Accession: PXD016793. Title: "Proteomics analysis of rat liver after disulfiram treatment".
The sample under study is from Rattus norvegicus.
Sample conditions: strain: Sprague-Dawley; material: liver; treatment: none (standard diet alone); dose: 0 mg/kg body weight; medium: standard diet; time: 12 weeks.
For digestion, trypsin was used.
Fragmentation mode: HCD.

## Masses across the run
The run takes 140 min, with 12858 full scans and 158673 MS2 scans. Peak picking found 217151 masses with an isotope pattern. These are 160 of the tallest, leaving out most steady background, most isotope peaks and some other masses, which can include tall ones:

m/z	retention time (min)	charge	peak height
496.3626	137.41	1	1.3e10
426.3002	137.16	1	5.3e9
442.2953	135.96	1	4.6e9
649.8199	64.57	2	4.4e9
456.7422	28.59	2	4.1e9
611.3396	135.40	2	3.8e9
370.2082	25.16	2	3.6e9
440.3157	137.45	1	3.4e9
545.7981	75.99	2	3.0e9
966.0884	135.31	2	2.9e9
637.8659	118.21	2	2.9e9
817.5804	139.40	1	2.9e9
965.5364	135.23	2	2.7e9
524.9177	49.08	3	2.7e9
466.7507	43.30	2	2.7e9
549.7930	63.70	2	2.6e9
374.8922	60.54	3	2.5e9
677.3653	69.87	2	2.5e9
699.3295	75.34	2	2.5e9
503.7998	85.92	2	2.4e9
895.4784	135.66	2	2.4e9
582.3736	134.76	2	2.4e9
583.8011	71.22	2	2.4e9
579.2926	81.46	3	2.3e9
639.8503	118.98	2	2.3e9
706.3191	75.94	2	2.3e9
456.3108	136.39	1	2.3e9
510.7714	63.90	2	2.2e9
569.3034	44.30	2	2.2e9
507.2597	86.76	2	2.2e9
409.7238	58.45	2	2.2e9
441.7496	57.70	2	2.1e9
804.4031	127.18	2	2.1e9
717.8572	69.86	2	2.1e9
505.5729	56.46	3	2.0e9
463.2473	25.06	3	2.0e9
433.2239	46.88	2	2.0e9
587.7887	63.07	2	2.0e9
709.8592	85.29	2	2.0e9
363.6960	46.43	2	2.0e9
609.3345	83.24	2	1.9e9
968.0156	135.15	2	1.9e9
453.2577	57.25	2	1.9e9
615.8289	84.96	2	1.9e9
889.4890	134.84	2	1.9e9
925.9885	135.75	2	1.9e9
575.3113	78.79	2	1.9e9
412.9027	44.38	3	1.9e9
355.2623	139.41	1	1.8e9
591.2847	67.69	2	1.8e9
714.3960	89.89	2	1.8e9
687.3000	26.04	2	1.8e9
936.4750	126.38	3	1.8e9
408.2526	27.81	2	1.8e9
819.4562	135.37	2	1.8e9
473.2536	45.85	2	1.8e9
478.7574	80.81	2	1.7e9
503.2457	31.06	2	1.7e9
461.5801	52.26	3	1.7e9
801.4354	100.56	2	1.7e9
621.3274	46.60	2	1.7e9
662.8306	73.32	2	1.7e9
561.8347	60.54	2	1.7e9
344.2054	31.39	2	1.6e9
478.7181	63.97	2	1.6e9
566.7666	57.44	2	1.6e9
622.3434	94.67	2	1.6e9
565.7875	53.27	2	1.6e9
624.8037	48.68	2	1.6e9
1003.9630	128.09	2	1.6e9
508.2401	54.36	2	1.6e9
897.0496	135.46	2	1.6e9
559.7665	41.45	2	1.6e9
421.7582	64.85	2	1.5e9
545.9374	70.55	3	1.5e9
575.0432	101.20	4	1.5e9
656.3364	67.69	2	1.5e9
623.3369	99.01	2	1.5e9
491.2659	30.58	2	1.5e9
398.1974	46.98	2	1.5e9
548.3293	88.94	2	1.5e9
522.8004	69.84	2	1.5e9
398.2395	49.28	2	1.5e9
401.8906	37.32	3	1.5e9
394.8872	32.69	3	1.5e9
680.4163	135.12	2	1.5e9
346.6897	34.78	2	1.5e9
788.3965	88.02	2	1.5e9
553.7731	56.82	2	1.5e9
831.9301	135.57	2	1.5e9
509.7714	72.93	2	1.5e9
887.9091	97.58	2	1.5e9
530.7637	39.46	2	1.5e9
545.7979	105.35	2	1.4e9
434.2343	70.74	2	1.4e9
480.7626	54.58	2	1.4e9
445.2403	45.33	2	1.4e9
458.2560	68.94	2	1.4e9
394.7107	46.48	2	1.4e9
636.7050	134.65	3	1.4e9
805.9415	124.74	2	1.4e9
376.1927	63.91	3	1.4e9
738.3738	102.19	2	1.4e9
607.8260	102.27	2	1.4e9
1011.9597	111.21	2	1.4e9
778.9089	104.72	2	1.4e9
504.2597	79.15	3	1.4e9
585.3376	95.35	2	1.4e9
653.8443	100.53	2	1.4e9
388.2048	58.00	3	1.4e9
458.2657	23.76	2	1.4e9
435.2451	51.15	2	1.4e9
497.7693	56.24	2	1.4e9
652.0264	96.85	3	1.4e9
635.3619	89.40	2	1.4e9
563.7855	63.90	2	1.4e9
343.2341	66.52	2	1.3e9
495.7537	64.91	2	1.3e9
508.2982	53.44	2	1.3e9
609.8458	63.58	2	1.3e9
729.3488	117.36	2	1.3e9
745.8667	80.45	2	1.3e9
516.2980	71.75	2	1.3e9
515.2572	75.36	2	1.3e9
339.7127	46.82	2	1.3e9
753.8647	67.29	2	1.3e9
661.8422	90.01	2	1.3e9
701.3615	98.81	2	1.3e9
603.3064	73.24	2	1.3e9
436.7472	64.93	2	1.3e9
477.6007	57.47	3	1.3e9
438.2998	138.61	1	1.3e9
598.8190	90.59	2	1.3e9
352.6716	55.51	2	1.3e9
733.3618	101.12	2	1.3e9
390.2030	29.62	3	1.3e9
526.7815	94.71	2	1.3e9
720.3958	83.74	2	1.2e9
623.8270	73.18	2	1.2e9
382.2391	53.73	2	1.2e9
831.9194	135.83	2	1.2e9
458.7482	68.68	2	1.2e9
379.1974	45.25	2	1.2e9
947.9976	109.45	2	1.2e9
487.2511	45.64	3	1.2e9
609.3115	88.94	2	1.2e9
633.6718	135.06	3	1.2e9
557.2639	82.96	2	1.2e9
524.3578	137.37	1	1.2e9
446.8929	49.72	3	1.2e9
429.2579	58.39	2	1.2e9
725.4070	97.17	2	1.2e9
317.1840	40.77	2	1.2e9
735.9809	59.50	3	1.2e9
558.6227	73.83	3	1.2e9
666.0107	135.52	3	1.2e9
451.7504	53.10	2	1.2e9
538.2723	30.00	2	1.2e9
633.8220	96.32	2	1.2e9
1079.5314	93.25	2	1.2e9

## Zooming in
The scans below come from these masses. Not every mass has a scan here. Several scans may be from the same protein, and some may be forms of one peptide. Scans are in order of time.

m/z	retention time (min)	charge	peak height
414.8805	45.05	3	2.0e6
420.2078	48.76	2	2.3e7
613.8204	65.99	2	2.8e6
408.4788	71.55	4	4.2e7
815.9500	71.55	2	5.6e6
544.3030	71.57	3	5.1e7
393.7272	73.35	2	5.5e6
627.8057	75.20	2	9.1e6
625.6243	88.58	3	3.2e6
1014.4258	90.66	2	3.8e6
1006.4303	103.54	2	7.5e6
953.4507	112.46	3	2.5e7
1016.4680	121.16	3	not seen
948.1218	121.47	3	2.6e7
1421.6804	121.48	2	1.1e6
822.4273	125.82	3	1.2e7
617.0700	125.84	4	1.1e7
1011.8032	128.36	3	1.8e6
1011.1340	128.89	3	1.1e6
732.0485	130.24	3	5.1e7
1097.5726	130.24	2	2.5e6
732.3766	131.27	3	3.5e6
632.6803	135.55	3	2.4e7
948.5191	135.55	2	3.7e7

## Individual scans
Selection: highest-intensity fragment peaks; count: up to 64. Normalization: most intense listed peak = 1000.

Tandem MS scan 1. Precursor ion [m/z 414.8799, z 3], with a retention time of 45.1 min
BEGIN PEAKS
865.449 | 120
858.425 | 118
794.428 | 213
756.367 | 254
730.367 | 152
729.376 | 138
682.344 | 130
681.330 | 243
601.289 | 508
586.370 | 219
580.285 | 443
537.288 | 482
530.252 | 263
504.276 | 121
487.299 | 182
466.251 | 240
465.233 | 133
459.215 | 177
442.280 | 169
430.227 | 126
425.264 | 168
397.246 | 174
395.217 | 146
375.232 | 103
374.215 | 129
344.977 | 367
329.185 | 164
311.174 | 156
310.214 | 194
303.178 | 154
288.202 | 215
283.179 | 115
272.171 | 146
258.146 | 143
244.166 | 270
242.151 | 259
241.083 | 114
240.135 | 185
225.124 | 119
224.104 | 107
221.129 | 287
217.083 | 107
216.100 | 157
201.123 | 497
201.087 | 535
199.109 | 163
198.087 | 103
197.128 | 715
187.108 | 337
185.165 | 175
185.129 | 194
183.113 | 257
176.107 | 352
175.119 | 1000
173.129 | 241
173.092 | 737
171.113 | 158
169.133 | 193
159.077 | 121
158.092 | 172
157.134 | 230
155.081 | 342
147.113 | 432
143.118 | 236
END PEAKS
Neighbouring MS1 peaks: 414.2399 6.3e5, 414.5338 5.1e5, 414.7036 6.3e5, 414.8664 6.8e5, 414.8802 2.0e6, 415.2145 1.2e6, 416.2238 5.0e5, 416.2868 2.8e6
Sequence: AEIAGSIAAHM(ox)R, 95%
Protein: Similar to SCO cytochrome oxidase deficient homolog 1 (Yeast) (Predicted) (Sco1, A6HFH6)
Peak labels: 175.119 y1; 173.092 a2; 201.087 b2; 601.289 y5; 537.288 y5-CH4SO; 530.252 y4; 242.151 internal IAG; 466.251 y4-CH4SO; 794.428 y8-CH4SO; 240.135 internal GSI-H2O; 459.215 y3; 158.092 y1-NH3; 329.185 internal IAGS; 216.100 internal AGS; 395.217 y3-CH4SO; 258.146 internal GSI; 465.233 y9++; 858.425 y8; 198.087 internal AGS-H2O

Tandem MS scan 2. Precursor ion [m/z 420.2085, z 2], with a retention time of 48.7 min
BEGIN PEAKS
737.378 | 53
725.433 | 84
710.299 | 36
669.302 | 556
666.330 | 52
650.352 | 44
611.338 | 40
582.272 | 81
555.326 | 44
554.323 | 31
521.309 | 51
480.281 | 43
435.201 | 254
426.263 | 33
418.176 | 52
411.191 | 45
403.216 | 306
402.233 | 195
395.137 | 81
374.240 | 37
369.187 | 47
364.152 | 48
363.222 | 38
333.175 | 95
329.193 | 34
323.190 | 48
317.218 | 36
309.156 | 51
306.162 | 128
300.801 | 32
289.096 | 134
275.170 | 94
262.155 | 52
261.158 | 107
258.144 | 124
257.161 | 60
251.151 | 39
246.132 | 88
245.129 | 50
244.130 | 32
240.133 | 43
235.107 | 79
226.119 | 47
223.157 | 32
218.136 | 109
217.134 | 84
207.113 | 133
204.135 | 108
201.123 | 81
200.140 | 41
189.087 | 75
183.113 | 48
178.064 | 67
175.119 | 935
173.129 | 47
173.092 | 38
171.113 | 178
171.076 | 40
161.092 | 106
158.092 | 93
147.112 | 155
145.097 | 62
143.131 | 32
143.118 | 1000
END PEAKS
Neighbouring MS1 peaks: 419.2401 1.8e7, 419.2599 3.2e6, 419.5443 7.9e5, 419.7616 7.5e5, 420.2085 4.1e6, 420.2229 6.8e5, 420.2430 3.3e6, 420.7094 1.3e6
Sequence: GISFC(cam)QK, 98%
Protein: Glutaminase liver isoform, mitochondrial (Gls2, P28492)
Peak labels: 143.118 a2; 669.302 y5; 435.201 y3; 171.113 b2; 147.112 y1; 258.144 b3; 275.170 y2; 582.272 y4; 395.137 internal SFC(cam); 257.161 y2-H2O; 418.176 y3-NH3; 240.133 b3-H2O

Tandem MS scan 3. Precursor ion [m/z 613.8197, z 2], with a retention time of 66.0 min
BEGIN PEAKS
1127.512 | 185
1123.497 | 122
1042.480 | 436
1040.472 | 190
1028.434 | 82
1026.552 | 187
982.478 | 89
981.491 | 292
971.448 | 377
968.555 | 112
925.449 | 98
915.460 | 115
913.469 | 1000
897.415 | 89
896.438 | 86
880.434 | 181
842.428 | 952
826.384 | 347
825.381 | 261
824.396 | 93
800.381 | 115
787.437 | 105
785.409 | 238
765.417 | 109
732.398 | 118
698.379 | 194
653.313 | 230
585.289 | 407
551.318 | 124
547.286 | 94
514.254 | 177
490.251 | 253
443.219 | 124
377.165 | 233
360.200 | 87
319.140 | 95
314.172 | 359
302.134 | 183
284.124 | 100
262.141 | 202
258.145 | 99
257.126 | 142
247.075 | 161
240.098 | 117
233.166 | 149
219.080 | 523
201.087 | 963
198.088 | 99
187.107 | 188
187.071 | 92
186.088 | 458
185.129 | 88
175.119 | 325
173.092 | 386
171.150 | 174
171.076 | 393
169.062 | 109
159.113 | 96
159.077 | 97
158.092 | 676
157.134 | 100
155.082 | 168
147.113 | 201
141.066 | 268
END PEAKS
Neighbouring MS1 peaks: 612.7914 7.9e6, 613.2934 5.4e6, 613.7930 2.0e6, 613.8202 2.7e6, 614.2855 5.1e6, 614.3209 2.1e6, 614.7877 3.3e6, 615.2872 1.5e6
Against scan 1, the neutral mass is about 15.99 Da lighter. Shared peaks include scan 1's b2 and y1. Moved by the same mass: that scan's y3 to 443.219, y4 to 514.254, y5 to 585.289, y8 to 842.428.
Sequence: AEIAGSIAAHMR, 99%
Protein: Similar to SCO cytochrome oxidase deficient homolog 1 (Yeast) (Predicted) (Sco1, A6HFH6)
Peak labels: 913.469 y9; 201.087 b2; 842.428 y8; 158.092 y1-NH3; 585.289 y5; 173.092 a2; 314.172 b3; 175.119 y1; 785.409 y7; 698.379 y6; 1026.552 y10; 514.254 y4; 443.219 y3; 157.134 internal IA-CO; 258.145 internal GSI; 185.129 internal IA; 896.438 y9-NH3

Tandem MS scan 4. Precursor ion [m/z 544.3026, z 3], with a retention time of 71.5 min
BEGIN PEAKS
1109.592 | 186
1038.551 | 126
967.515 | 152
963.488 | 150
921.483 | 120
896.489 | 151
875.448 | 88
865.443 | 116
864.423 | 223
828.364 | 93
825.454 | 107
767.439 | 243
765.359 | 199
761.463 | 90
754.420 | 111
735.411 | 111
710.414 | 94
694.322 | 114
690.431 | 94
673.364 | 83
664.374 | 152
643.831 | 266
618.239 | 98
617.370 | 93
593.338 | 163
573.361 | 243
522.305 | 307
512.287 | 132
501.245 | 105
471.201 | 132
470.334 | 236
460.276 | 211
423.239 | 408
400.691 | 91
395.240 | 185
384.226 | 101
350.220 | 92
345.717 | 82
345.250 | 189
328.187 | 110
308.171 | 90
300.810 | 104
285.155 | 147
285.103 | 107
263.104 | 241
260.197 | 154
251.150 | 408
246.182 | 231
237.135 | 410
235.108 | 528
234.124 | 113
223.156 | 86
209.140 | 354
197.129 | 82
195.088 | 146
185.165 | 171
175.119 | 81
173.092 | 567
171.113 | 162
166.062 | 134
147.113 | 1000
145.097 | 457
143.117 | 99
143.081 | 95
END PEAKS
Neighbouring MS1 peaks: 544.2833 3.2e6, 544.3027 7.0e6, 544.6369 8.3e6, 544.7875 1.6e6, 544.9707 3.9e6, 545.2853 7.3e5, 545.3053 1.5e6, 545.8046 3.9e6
Sequence: TALHVAAAEGHIDVVK, 98%
Protein: Glutaminase liver isoform, mitochondrial (Gls2, P28492)
Peak labels: 147.113 y1; 173.092 b2; 145.097 a2; 237.135 internal HV; 251.150 internal LH; 423.239 b4; 209.140 internal HV-CO; 522.305 b5; 643.831 b13++; 573.361 y5; 767.439 y7; 246.182 y2; 460.276 y4; 345.250 y3; 1109.592 y11; 395.240 a4; 593.338 b6; 171.113 internal VA; 664.374 b7; 967.515 y9; 896.489 y8; 195.088 internal GH; 1038.551 y10; 921.483 b10; 735.411 b8; 328.187 internal IDV; 384.226 y7++; 143.117 internal VA-CO; 143.081 internal AA; 710.414 y6; 350.220 internal LHV; 308.171 internal HVA; 223.156 internal LH-CO; 673.364 y13++

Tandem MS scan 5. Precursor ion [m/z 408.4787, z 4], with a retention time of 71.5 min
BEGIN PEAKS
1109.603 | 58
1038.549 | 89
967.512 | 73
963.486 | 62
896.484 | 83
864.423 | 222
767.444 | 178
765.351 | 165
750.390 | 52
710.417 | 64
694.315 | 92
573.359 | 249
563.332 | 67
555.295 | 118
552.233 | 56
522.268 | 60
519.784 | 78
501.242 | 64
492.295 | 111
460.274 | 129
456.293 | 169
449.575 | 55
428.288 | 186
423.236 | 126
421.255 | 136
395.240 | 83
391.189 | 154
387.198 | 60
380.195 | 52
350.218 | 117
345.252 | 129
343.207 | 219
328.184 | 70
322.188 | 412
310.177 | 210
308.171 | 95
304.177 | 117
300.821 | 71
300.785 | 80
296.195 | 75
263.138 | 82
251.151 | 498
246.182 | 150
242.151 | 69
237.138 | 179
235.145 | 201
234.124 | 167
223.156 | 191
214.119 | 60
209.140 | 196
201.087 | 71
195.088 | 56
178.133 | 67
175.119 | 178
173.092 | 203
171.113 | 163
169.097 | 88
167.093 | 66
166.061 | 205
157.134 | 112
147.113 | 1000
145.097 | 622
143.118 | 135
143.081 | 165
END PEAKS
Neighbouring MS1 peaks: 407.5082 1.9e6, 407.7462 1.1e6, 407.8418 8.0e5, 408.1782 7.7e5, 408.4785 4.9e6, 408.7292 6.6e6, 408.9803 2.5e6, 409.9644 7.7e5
The same neutral mass as scan 4, at another charge and at about the same time. Recurring here: that scan's y4, y5, y6, y7, y8, y9, y10 and y11.
Sequence: TALHVAAAEGHIDVVK, 98%
Protein: Glutaminase liver isoform, mitochondrial (Gls2, P28492)
Peak labels: 147.113 y1; 145.097 a2; 322.188 internal ALH; 573.359 y5; 173.092 b2; 767.444 y7; 246.182 y2; 421.255 internal ALHV; 345.252 y3; 460.274 y4; 423.236 b4; 555.295 y11++; 350.218 internal LHV; 308.171 internal HVA; 1038.549 y10; 395.240 a4; 896.484 y8; 519.784 y10++; 967.512 y9; 328.184 internal IDV; 242.151 internal VAA; 710.417 y6; 214.119 internal AAA; 1109.603 y11

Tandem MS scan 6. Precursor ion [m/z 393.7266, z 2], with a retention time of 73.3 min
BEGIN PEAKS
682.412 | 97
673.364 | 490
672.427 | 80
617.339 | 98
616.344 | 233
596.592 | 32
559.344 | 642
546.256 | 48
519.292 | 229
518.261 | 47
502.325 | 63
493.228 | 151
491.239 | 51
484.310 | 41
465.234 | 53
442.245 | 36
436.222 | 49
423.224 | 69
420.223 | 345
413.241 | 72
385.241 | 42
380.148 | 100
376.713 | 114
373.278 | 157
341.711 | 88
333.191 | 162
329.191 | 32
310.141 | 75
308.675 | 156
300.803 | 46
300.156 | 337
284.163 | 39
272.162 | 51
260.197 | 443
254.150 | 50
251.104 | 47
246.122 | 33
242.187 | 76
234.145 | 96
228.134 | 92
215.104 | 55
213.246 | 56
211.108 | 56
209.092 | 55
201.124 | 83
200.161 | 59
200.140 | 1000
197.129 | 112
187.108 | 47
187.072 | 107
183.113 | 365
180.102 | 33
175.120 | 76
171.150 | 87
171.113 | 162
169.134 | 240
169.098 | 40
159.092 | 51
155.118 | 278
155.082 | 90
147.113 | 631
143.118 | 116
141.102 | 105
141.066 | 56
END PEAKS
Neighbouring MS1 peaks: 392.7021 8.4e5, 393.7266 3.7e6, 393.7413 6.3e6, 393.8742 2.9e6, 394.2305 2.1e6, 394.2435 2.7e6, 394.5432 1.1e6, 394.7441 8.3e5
Sequence: LGPVSWK, 90%
Protein: Similar to SCO cytochrome oxidase deficient homolog 1 (Yeast) (Predicted) (Sco1, A6HFH6)
Peak labels: 147.113 y1; 673.364 y6; 420.223 y3; 616.344 y5; 519.292 y4; 333.191 y2; 171.113 b2; 308.675 y5++; 143.118 a2; 159.092 W immonium; 254.150 internal GPV

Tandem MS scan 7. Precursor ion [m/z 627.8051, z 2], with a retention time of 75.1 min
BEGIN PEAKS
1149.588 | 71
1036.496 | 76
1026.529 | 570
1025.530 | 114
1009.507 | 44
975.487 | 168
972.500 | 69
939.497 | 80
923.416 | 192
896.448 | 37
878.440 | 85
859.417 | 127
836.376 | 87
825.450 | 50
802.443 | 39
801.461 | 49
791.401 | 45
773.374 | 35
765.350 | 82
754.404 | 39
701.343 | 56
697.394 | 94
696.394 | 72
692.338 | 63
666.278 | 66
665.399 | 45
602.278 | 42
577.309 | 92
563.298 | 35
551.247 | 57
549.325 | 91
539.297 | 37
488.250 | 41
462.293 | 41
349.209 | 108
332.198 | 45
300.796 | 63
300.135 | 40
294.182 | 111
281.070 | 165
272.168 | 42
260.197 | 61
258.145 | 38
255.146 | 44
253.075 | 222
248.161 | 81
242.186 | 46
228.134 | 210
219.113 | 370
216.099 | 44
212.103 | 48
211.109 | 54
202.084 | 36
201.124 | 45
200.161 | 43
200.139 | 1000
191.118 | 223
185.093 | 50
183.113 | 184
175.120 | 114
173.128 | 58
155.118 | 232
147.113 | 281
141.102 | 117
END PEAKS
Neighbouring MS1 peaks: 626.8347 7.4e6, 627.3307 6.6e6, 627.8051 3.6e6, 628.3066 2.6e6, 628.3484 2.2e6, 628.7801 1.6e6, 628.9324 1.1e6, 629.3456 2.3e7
Sequence: FALSAVDM(ox)EQK, 99%
Protein: Glutaminase liver isoform, mitochondrial (Gls2, P28492)
Peak labels: 219.113 b2; 147.113 y1; 191.118 a2; 923.416 y8; 859.417 y8-CH4SO; 836.376 y7; 765.350 y6; 1036.496 y9; 972.500 y9-CH4SO; 666.278 y5; 551.247 y4; 701.343 y6-CH4SO; 332.198 b3; 602.278 y5-CH4SO; 258.145 y2-NH3

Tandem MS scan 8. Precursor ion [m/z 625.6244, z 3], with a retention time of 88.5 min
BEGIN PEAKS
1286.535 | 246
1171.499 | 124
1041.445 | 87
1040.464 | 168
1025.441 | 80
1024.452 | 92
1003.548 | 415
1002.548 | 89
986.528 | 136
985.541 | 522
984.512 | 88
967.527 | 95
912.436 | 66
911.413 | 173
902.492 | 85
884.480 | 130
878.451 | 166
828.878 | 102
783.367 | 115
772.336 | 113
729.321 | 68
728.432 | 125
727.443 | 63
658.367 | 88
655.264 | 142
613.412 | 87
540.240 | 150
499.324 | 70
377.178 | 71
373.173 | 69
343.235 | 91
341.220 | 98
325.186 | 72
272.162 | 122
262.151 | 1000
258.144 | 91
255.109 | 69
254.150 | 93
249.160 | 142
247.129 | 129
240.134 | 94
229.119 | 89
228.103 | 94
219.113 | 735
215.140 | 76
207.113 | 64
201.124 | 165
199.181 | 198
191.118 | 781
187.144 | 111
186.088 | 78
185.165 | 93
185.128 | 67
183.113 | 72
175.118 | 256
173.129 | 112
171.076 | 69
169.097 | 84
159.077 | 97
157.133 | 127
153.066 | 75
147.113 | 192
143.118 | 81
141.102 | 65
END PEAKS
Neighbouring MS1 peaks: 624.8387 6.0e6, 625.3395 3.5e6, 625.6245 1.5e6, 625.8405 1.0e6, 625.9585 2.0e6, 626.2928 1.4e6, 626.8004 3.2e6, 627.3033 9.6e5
Compared with scan 7, the neutral mass is about 620.26 Da heavier. The peaks in common include scan 7's b2. Shifted by that mass: that scan's y4 to 1171.499 (y9 here), y5 to 1286.535 (y10 here).
Sequence: FALSAVDMEQKDYDSR, 99%
Protein: Glutaminase liver isoform, mitochondrial (Gls2, P28492)
Peak labels: 262.151 y2; 191.118 a2; 219.113 b2; 175.118 y1; 1286.535 y10; 911.413 y7; 1040.464 y8; 201.124 internal LS; 540.240 y4; 655.264 y5; 157.133 internal AL-CO; 1171.499 y9; 272.162 internal ALS; 783.367 y6; 772.336 y13++; 173.129 internal LS-CO; 828.878 y14++; 159.077 internal SA; 240.134 internal SAV-H2O; 254.150 internal ALS-H2O; 258.144 internal SAV; 183.113 internal LS-H2O; 377.178 y3; 373.173 internal SAVD; 185.128 internal AL

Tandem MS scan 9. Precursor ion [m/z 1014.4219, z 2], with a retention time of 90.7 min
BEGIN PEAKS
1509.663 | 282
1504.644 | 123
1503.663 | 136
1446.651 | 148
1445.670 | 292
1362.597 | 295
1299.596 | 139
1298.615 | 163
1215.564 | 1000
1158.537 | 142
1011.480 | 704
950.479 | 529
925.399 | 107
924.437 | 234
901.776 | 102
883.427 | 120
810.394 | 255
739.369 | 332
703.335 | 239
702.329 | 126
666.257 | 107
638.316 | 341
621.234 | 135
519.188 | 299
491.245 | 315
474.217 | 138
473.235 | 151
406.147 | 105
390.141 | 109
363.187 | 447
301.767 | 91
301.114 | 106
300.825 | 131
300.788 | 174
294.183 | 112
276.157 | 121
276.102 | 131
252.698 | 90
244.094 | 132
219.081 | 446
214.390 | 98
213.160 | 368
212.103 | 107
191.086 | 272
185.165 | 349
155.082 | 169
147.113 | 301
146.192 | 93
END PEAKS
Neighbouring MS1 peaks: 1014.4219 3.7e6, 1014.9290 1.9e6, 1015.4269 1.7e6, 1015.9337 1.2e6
Sequence: M(ox)AGNEFM(ox)GFSNATFQSEK, 90%
Protein: Glutaminase liver isoform, mitochondrial (Gls2, P28492)
Peak labels: 1215.564 y11; 1011.480 y9; 363.187 y3; 219.081 b2; 638.316 y5; 739.369 y6; 491.245 y4; 147.113 y1; 519.188 b5; 1362.597 y12; 1445.670 y13-CH4SO; 1509.663 y13; 191.086 a2; 810.394 y7; 924.437 y8; 155.082 b2-CH4SO; 473.235 y4-H2O; 1158.537 y10; 474.217 y4-NH3; 244.094 internal NE; 276.102 b3; 276.157 y2; 390.141 b4; 212.103 b3-CH4SO; 666.257 b6; 301.114 internal GNE

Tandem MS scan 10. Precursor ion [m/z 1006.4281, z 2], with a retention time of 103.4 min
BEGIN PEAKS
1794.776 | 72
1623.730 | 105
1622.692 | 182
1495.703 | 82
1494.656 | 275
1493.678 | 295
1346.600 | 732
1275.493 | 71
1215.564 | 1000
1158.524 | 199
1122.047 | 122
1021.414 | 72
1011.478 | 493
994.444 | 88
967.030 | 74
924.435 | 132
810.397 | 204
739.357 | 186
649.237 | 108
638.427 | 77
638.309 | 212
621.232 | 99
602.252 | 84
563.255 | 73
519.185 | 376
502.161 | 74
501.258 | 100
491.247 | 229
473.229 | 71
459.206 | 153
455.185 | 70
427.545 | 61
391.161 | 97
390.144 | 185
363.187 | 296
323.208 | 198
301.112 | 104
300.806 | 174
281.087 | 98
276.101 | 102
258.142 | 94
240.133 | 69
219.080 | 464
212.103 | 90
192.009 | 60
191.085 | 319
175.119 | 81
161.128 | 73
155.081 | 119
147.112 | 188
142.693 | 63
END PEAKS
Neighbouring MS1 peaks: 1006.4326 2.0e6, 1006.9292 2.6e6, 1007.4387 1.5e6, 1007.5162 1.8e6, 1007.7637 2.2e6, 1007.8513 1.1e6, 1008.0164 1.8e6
Against scan 9, the neutral mass is about 15.99 Da lighter. Shared peaks include that scan's y4, y5, y6, y7, y8, y9, y10 and y11. Moved by the same mass: scan 9's y12 to 1346.600, y13 to 1493.678.
Sequence: M(ox)AGNEFMGFSNATFQSEK, 99%
Protein: Glutaminase liver isoform, mitochondrial (Gls2, P28492)
Peak labels: 1215.564 y11; 1346.600 y12; 1011.478 y9; 219.080 b2; 519.185 b5; 191.085 a2; 363.187 y3; 1493.678 y13; 491.247 y4; 638.309 y5; 810.397 y7; 1158.524 y10; 147.112 y1; 739.357 y6; 390.144 b4; 1622.692 y14; 924.435 y8; 155.081 b2-CH4SO; 649.237 b6-NH3; 301.112 internal GNE; 276.101 b3; 391.161 internal NEF; 258.142 y2-H2O; 212.103 b3-CH4SO; 994.444 y9-NH3; 602.252 b6-CH4SO; 502.161 b5-NH3; 473.229 y4-H2O; 455.185 b5-CH4SO

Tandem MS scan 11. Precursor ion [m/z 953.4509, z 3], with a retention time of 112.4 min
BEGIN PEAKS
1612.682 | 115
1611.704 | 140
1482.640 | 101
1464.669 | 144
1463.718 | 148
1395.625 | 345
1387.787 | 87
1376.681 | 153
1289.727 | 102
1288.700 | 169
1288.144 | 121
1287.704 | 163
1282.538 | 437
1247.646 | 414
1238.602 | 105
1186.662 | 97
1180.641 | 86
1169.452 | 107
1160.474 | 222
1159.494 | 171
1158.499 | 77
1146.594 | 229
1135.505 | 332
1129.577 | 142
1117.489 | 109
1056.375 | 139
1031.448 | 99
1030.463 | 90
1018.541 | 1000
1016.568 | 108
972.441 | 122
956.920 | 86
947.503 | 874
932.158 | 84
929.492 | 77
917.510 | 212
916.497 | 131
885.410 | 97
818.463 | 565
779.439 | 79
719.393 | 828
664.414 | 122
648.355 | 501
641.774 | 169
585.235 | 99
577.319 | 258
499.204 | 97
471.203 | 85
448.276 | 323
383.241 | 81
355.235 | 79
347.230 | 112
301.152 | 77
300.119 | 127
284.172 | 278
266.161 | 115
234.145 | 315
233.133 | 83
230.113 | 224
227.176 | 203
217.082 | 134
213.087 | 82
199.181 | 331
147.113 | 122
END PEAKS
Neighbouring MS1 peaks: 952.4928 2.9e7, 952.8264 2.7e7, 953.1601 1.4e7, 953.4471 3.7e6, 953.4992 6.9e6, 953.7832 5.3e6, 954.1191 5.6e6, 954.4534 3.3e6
Sequence: LLQDYHDSYM(ox)LSETQAEVAAETLSK, 99%
Protein: Glutaminase liver isoform, mitochondrial (Gls2, P28492)
Peak labels: 1018.541 y10; 947.503 y9; 719.393 y7; 818.463 y8; 648.355 y6; 1282.538 b10; 1247.646 y12; 1395.625 b11; 1135.505 b9; 199.181 a2; 448.276 y4; 234.145 y2; 577.319 y5; 1146.594 y11; 230.113 internal TQ; 227.176 b2; 641.774 b10++; 1376.681 y13; 1463.718 y14; 1129.577 y11-NH3; 1611.704 b13; 217.082 internal SE; 972.441 b8; 147.113 y1; 347.230 y3; 1117.489 b9-H2O; 885.410 b7; 355.235 b3; 301.152 internal TQA; 929.492 y9-H2O
Probable second peptide in the scan: VM(ox)DHPGNYVEPTIVTGLVHDAPIVHK/3 at m/z 952.16, with 284.172 y2; 383.241 y3; 664.414 y6; 779.439 y7; 916.497 y8

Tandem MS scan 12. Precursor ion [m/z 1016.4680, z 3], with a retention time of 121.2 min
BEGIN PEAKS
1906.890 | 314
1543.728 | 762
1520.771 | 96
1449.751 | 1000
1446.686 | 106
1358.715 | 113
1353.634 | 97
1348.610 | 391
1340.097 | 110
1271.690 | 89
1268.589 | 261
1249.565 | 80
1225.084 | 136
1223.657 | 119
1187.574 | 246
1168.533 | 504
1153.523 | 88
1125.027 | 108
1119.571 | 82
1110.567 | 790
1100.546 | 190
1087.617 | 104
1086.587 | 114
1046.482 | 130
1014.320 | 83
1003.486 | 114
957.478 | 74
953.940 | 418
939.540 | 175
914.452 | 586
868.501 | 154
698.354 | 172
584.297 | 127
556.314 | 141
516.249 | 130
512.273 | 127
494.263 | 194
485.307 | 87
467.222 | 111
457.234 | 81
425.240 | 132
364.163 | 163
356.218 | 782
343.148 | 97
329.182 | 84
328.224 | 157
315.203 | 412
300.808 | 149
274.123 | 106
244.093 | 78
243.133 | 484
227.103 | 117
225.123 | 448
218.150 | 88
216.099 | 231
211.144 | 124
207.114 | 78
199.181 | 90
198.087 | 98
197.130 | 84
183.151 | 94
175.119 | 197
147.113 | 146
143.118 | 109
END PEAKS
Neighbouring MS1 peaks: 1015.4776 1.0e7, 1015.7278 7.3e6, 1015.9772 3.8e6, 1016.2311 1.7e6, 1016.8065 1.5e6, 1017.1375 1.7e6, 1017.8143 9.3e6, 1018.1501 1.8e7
Sequence: NTLSLM(ox)HSC(cam)GM(ox)YDFSGQFAFHVGLPAK, 90%
Protein: Glutaminase liver isoform, mitochondrial (Gls2, P28492) (or a close relative)
Peak labels: 315.203 y3; 216.099 b2; 939.540 y9; 868.501 y8; 147.113 y1; 512.273 b5-NH3; 1358.715 y13; 198.087 b2-H2O; 1271.690 y12; 218.150 y2; 485.307 y5; 329.182 b3

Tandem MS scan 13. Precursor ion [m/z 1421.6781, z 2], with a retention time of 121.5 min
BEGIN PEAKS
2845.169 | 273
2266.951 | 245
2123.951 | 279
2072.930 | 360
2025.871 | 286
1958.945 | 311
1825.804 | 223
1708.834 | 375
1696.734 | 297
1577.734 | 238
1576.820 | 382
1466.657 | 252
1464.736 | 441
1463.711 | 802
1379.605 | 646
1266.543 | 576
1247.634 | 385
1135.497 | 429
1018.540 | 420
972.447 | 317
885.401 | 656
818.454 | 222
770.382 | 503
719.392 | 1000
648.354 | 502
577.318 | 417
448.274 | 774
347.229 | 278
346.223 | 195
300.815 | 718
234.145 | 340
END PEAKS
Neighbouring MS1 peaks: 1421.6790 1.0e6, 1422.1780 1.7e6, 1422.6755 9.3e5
Relative to scan 11, this peptide measures about 15.99 Da lighter. The peaks in common include that scan's y4, y5, y6, y7, y8, y10, y12 and y14. Moved by the same mass: scan 11's b10 to 1266.543.
Sequence: LLQDYHDSYMLSETQAEVAAETLSK, 99%
Protein: Glutaminase liver isoform, mitochondrial (Gls2, P28492)
Peak labels: 719.392 y7; 1463.711 y14; 448.274 y4; 885.401 b7; 1379.605 b11; 1266.543 b10; 770.382 b6; 648.354 y6; 1135.497 b9; 1018.540 y10; 577.318 y5; 1247.634 y12; 1576.820 y15; 2072.930 y19; 234.145 y2; 972.447 b8; 1696.734 b14; 2123.951 b18; 347.229 y3; 1466.657 b12; 818.454 y8

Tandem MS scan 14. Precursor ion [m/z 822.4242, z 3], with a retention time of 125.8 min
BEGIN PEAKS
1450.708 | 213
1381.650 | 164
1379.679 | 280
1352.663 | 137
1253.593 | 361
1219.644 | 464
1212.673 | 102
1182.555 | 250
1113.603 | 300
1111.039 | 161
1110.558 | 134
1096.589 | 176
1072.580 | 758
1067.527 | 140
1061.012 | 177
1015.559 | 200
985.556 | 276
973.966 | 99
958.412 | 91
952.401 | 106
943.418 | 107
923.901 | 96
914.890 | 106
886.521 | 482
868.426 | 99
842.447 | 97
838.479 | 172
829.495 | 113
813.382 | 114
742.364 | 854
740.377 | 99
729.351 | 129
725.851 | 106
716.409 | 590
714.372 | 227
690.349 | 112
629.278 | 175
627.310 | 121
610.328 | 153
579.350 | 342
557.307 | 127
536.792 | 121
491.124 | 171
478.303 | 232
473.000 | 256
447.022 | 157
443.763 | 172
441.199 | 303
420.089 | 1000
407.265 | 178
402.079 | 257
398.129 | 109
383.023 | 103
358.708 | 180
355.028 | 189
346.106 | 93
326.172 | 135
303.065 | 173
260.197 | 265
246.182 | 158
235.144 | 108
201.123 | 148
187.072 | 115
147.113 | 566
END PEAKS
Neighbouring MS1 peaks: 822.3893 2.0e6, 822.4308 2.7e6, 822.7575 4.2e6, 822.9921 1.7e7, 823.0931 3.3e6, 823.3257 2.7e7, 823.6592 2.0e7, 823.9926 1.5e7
Sequence: DRWGNIPLDDAVQFNHLEVVK, 99%
Protein: Glutaminase liver isoform, mitochondrial (Gls2, P28492)
Peak labels: 742.364 b6; 147.113 y1; 1253.593 b11; 441.199 internal PLDD; 1113.603 y9; 985.556 y8; 1182.555 b10; 714.372 a6; 1061.012 b18++; 1096.589 y9-NH3; 629.278 b5; 838.479 y7; 246.182 y2; 1067.527 b9; 1352.663 b12; 326.172 internal PLD; 557.307 y9++; 1212.673 y10

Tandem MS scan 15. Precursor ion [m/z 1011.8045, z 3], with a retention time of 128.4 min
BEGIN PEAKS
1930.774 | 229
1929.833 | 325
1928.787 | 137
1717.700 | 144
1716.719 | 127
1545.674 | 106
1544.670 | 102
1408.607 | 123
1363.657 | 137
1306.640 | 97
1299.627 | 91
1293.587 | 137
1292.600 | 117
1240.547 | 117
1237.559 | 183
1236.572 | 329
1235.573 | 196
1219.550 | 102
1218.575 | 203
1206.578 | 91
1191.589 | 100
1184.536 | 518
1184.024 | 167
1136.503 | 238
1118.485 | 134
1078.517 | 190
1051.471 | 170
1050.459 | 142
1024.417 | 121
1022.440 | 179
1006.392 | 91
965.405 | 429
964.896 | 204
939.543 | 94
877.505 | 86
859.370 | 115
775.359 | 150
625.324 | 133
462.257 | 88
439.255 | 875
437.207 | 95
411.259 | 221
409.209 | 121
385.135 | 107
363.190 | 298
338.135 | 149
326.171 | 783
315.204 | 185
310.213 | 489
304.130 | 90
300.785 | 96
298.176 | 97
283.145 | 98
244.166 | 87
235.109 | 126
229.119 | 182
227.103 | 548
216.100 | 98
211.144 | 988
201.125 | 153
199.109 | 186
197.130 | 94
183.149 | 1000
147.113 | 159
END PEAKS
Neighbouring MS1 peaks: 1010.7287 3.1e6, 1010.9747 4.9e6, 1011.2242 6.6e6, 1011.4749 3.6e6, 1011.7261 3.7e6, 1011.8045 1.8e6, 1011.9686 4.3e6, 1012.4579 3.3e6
Sequence: NTLSLM(ox)HSC(cam)GMYDFSGQFAFHVGLPAK picked at isotope +2, 15% / NTLSLMHSC(cam)GM(ox)YDFSGQFAFHVGLPAK picked at isotope +2, 10% / none of these, 75%
Protein: Glutaminase liver isoform, mitochondrial (Gls2, P28492) (or a close relative), if the peptide is right
Peak labels, taking the likeliest candidate: 965.405 b17-NH3++ 13C; 411.259 y4-NH3; 964.896 b17-NH3++; 315.204 y3; 147.113 y1; 201.125 y2-NH3; 1928.787 b17-NH3; 216.100 b2; 298.176 y3-NH3; 939.543 y9

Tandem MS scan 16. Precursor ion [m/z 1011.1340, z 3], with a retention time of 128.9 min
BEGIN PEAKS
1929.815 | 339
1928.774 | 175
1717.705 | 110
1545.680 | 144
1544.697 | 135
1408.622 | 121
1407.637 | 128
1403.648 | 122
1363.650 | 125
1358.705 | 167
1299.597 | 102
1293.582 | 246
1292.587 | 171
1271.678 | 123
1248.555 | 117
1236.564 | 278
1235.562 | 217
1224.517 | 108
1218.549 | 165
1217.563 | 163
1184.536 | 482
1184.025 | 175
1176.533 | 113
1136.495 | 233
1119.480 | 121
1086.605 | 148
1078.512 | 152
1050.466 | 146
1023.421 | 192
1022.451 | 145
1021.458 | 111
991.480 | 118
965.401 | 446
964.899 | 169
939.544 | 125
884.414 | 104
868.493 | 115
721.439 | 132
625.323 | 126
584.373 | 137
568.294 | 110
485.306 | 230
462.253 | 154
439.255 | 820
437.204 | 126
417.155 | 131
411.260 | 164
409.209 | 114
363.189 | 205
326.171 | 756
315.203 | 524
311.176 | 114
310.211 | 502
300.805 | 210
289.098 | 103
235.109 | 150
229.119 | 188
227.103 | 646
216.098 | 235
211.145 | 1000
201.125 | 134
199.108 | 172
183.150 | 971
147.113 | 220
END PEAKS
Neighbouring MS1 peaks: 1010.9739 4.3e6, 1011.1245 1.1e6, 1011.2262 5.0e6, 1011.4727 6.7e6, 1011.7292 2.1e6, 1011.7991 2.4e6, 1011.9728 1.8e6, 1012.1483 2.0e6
Relative to scan 12, the neutral mass is about 16.00 Da lighter. Recurring here: that scan's b2, y1, y3, y5, y8, y9, y12 and y13.
Sequence: NTLSLMHSC(cam)GM(ox)YDFSGQFAFHVGLPAK, 70% / NTLSLM(ox)HSC(cam)GMYDFSGQFAFHVGLPAK, 30%
Protein: Glutaminase liver isoform, mitochondrial (Gls2, P28492) (or a close relative)
Peak labels, taking the likeliest candidate: 315.203 y3; 216.098 b2; 485.306 y5; 147.113 y1; 1928.774 b17-NH3; 964.899 b17-NH3++; 1358.705 y13; 411.260 y4-NH3; 1086.605 y10; 584.373 y6; 201.125 y2-NH3; 721.439 y7; 1407.637 b25++; 939.544 y9; 1271.678 y12; 868.493 y8; 311.176 b3-H2O; 1224.517 b21++; 884.414 b8; 1299.597 y23-H2O++

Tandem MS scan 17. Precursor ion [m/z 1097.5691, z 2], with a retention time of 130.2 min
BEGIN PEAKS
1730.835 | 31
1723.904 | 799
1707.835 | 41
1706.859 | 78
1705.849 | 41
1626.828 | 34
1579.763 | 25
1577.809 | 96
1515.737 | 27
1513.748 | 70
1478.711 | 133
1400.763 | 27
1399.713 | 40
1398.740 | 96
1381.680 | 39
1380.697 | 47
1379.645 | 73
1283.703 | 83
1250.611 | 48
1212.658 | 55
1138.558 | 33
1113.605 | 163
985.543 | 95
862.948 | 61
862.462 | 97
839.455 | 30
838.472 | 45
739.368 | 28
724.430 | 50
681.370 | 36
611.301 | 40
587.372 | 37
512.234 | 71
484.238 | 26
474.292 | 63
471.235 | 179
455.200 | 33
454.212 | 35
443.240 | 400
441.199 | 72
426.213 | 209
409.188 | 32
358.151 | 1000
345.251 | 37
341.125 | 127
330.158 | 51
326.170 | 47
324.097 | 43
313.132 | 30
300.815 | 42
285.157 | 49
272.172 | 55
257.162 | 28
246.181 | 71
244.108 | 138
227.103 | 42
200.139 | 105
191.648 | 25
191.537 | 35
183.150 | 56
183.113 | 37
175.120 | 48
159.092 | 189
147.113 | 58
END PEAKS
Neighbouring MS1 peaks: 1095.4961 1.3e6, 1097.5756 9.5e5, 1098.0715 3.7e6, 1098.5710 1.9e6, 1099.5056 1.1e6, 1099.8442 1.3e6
Relative to scan 14, this peptide measures about 271.13 Da lighter. The peaks in common include scan 14's y1, y2, y7, y8, y9 and y10. Shifted by that mass: scan 14's b5 to 358.151 (b3 here), b6 to 471.235 (b4 here).
Sequence: WGNIPLDDAVQFNHLEVVK, 99%
Protein: Glutaminase liver isoform, mitochondrial (Gls2, P28492)
Peak labels: 358.151 b3; 1723.904 y15; 443.240 a4; 159.092 W immonium; 471.235 b4; 1113.605 y9; 244.108 b2; 341.125 b3-NH3; 862.462 y15++; 1398.740 y12; 985.543 y8; 1283.703 y11; 1706.859 y15-NH3; 441.199 internal PLDD; 512.234 internal PLDDA; 246.181 y2; 1513.748 y13; 474.292 y4; 147.113 y1; 1212.658 y10; 330.158 a3; 724.430 y6; 285.157 internal GNI; 326.170 internal PLD; 838.472 y7; 611.301 internal PLDDAV; 345.251 y3; 587.372 y5; 681.370 b6; 454.212 b4-NH3; 1626.828 y14

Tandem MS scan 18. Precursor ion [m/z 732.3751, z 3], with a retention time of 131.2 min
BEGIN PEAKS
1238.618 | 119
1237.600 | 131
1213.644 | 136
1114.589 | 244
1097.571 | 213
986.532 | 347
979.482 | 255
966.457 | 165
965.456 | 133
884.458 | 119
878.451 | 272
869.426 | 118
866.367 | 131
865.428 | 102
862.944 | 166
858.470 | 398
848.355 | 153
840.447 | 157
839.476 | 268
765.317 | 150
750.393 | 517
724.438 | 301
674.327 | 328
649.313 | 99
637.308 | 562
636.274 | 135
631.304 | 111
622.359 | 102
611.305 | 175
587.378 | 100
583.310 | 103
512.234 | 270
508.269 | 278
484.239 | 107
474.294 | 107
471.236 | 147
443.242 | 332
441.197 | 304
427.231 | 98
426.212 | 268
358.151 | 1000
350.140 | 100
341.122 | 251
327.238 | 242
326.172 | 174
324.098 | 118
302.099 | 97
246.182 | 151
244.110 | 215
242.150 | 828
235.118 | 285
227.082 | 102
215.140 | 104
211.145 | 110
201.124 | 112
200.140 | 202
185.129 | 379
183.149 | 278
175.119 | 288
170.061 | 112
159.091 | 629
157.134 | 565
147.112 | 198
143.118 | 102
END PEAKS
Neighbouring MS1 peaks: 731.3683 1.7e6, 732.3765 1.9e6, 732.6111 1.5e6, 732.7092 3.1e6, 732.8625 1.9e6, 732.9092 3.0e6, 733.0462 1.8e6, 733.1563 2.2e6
Compared with scan 17, the neutral mass is about 0.98 Da heavier. The peaks in common include scan 17's b2, b3, b4, y1, y2, y4, y5 and y6. Moved by the same mass, divided by the ion's charge: scan 17's y8 to 986.532, y9 to 1114.589, y10 to 1213.644, y15++ to 862.944.
Sequence: WGNIPLDDAVQFN(deam)HLEVVK, 99%
Protein: Glutaminase liver isoform, mitochondrial (Gls2, P28492)
Peak labels: 358.151 b3; 159.091 W immonium; 986.532 y8; 443.242 a4; 441.197 internal PLDD; 724.438 y6; 512.234 internal PLDDA; 839.476 y7; 341.122 b3-NH3; 1114.589 y9; 327.238 y3-H2O; 244.110 b2; 1097.571 y9-NH3; 147.112 y1; 611.305 internal PLDDAV; 326.172 internal PLD; 862.944 y15++; 966.457 b17-H2O++; 246.182 y2; 471.236 b4; 1213.644 y10; 474.294 y4; 587.378 y5; 302.099 internal DDA

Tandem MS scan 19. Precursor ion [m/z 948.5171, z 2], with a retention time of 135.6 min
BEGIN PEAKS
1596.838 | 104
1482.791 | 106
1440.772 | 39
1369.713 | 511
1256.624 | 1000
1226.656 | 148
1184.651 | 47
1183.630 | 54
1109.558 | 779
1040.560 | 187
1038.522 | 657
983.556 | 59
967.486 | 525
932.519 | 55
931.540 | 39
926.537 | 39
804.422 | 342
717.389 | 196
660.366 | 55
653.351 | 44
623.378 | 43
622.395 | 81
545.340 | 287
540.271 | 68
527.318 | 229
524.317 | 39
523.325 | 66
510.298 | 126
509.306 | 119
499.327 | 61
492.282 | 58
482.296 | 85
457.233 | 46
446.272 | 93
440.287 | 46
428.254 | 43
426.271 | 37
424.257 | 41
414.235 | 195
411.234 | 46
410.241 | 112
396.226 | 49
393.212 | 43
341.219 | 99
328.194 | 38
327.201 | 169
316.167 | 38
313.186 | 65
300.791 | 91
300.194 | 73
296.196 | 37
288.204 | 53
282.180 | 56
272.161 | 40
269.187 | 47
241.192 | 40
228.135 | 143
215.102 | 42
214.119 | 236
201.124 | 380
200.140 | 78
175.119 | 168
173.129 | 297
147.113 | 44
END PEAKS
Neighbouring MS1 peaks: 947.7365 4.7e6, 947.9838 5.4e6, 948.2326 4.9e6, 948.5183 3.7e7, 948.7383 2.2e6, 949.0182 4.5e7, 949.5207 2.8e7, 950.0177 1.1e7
Sequence: TVVNLLFAAYSGDVSALR, 99%
Protein: Glutaminase liver isoform, mitochondrial (Gls2, P28492)
Peak labels: 1256.624 y12; 1109.558 y11; 1038.522 y10; 967.486 y9; 1369.713 y13; 201.124 b2; 804.422 y8; 173.129 a2; 545.340 y5; 214.119 internal VN; 527.318 b5; 717.389 y7; 414.235 b4; 327.201 internal VNL; 175.119 y1; 228.135 internal NL; 510.298 b5-NH3; 509.306 b5-H2O; 1482.791 y14; 1596.838 y15; 341.219 internal NLL; 446.272 y4; 622.395 b6-H2O; 200.140 internal NL-CO; 300.194 b3; 313.186 internal VVN; 499.327 a5; 282.180 b3-H2O; 660.366 y6; 288.204 y2; 396.226 b4-H2O; 440.287 internal VNLL; 623.378 b6-NH3; 215.102 internal DV; 272.161 internal SAL; 426.271 internal VVNL

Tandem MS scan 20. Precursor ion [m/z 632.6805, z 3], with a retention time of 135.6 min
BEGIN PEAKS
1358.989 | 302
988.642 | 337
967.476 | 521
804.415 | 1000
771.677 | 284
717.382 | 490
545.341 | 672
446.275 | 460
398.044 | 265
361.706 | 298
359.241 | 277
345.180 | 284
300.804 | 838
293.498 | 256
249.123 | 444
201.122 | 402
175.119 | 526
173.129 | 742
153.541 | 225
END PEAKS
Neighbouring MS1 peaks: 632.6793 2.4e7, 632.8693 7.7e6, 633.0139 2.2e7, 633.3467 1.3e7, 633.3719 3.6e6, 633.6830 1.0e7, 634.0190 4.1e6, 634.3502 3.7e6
Same neutral mass as scan 19, at another charge and at about the same time. The peaks in common include that scan's b2, y1, y4, y5, y7, y8 and y9.
Sequence: TVVNLLFAAYSGDVSALR, 90%
Protein: Glutaminase liver isoform, mitochondrial (Gls2, P28492)
Peak labels: 804.415 y8; 173.129 a2; 545.341 y5; 175.119 y1; 967.476 y9; 717.382 y7; 446.275 y4; 201.122 b2; 359.241 y3

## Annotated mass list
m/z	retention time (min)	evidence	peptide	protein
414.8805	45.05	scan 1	AEIAGSIAAHM(ox)R	Sco1
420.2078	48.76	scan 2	GISFC(cam)QK	Gls2
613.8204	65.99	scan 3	AEIAGSIAAHMR	Sco1
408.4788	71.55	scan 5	TALHVAAAEGHIDVVK	Gls2
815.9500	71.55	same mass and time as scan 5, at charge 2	TALHVAAAEGHIDVVK	Gls2
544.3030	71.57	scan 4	TALHVAAAEGHIDVVK	Gls2
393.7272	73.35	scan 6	LGPVSWK	Sco1
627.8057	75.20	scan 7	FALSAVDM(ox)EQK	Gls2
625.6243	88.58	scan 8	FALSAVDMEQKDYDSR	Gls2
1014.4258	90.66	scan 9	M(ox)AGNEFM(ox)GFSNATFQSEK	Gls2
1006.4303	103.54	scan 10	M(ox)AGNEFMGFSNATFQSEK	Gls2
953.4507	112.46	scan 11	LLQDYHDSYM(ox)LSETQAEVAAETLSK	Gls2
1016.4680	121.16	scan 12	NTLSLM(ox)HSC(cam)GM(ox)YDFSGQFAFHVGLPAK	Gls2 (or a close relative)
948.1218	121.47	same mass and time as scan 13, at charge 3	LLQDYHDSYMLSETQAEVAAETLSK	Gls2
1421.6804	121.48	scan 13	LLQDYHDSYMLSETQAEVAAETLSK	Gls2
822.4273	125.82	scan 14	DRWGNIPLDDAVQFNHLEVVK	Gls2
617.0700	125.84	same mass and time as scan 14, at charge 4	DRWGNIPLDDAVQFNHLEVVK	Gls2
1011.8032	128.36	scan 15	NTLSLM(ox)HSC(cam)GMYDFSGQFAFHVGLPAK picked at isotope +2 (only a guess)	Gls2 (or a close relative), if the peptide is right
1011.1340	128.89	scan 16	NTLSLMHSC(cam)GM(ox)YDFSGQFAFHVGLPAK (site uncertain)	Gls2 (or a close relative)
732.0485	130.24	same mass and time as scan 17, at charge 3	WGNIPLDDAVQFNHLEVVK	Gls2
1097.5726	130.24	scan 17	WGNIPLDDAVQFNHLEVVK	Gls2
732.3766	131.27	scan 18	WGNIPLDDAVQFN(deam)HLEVVK	Gls2
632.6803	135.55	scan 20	TVVNLLFAAYSGDVSALR	Gls2
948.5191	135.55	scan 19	TVVNLLFAAYSGDVSALR	Gls2

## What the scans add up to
- Scans 1, 3 and 6: 2 peptides of Similar to SCO cytochrome oxidase deficient homolog 1 (Yeast) (Predicted) (Sco1, A6HFH6). These scans cover residues 73-79 and 267-278 of its 284 residues.
- Scans 2, 4, 5, 7, 8, 9, 10, 11, 12, 13, 14, 16, 17, 18, 19 and 20: 10 peptides of Glutaminase liver isoform, mitochondrial (Gls2, P28492). These scans cover residues 298-315, 388-414, 447-453, 486-503, 505-536 and 550-595 of its 602 residues. 1 of the peptides could also come from a close relative. Scan 15 may belong here too.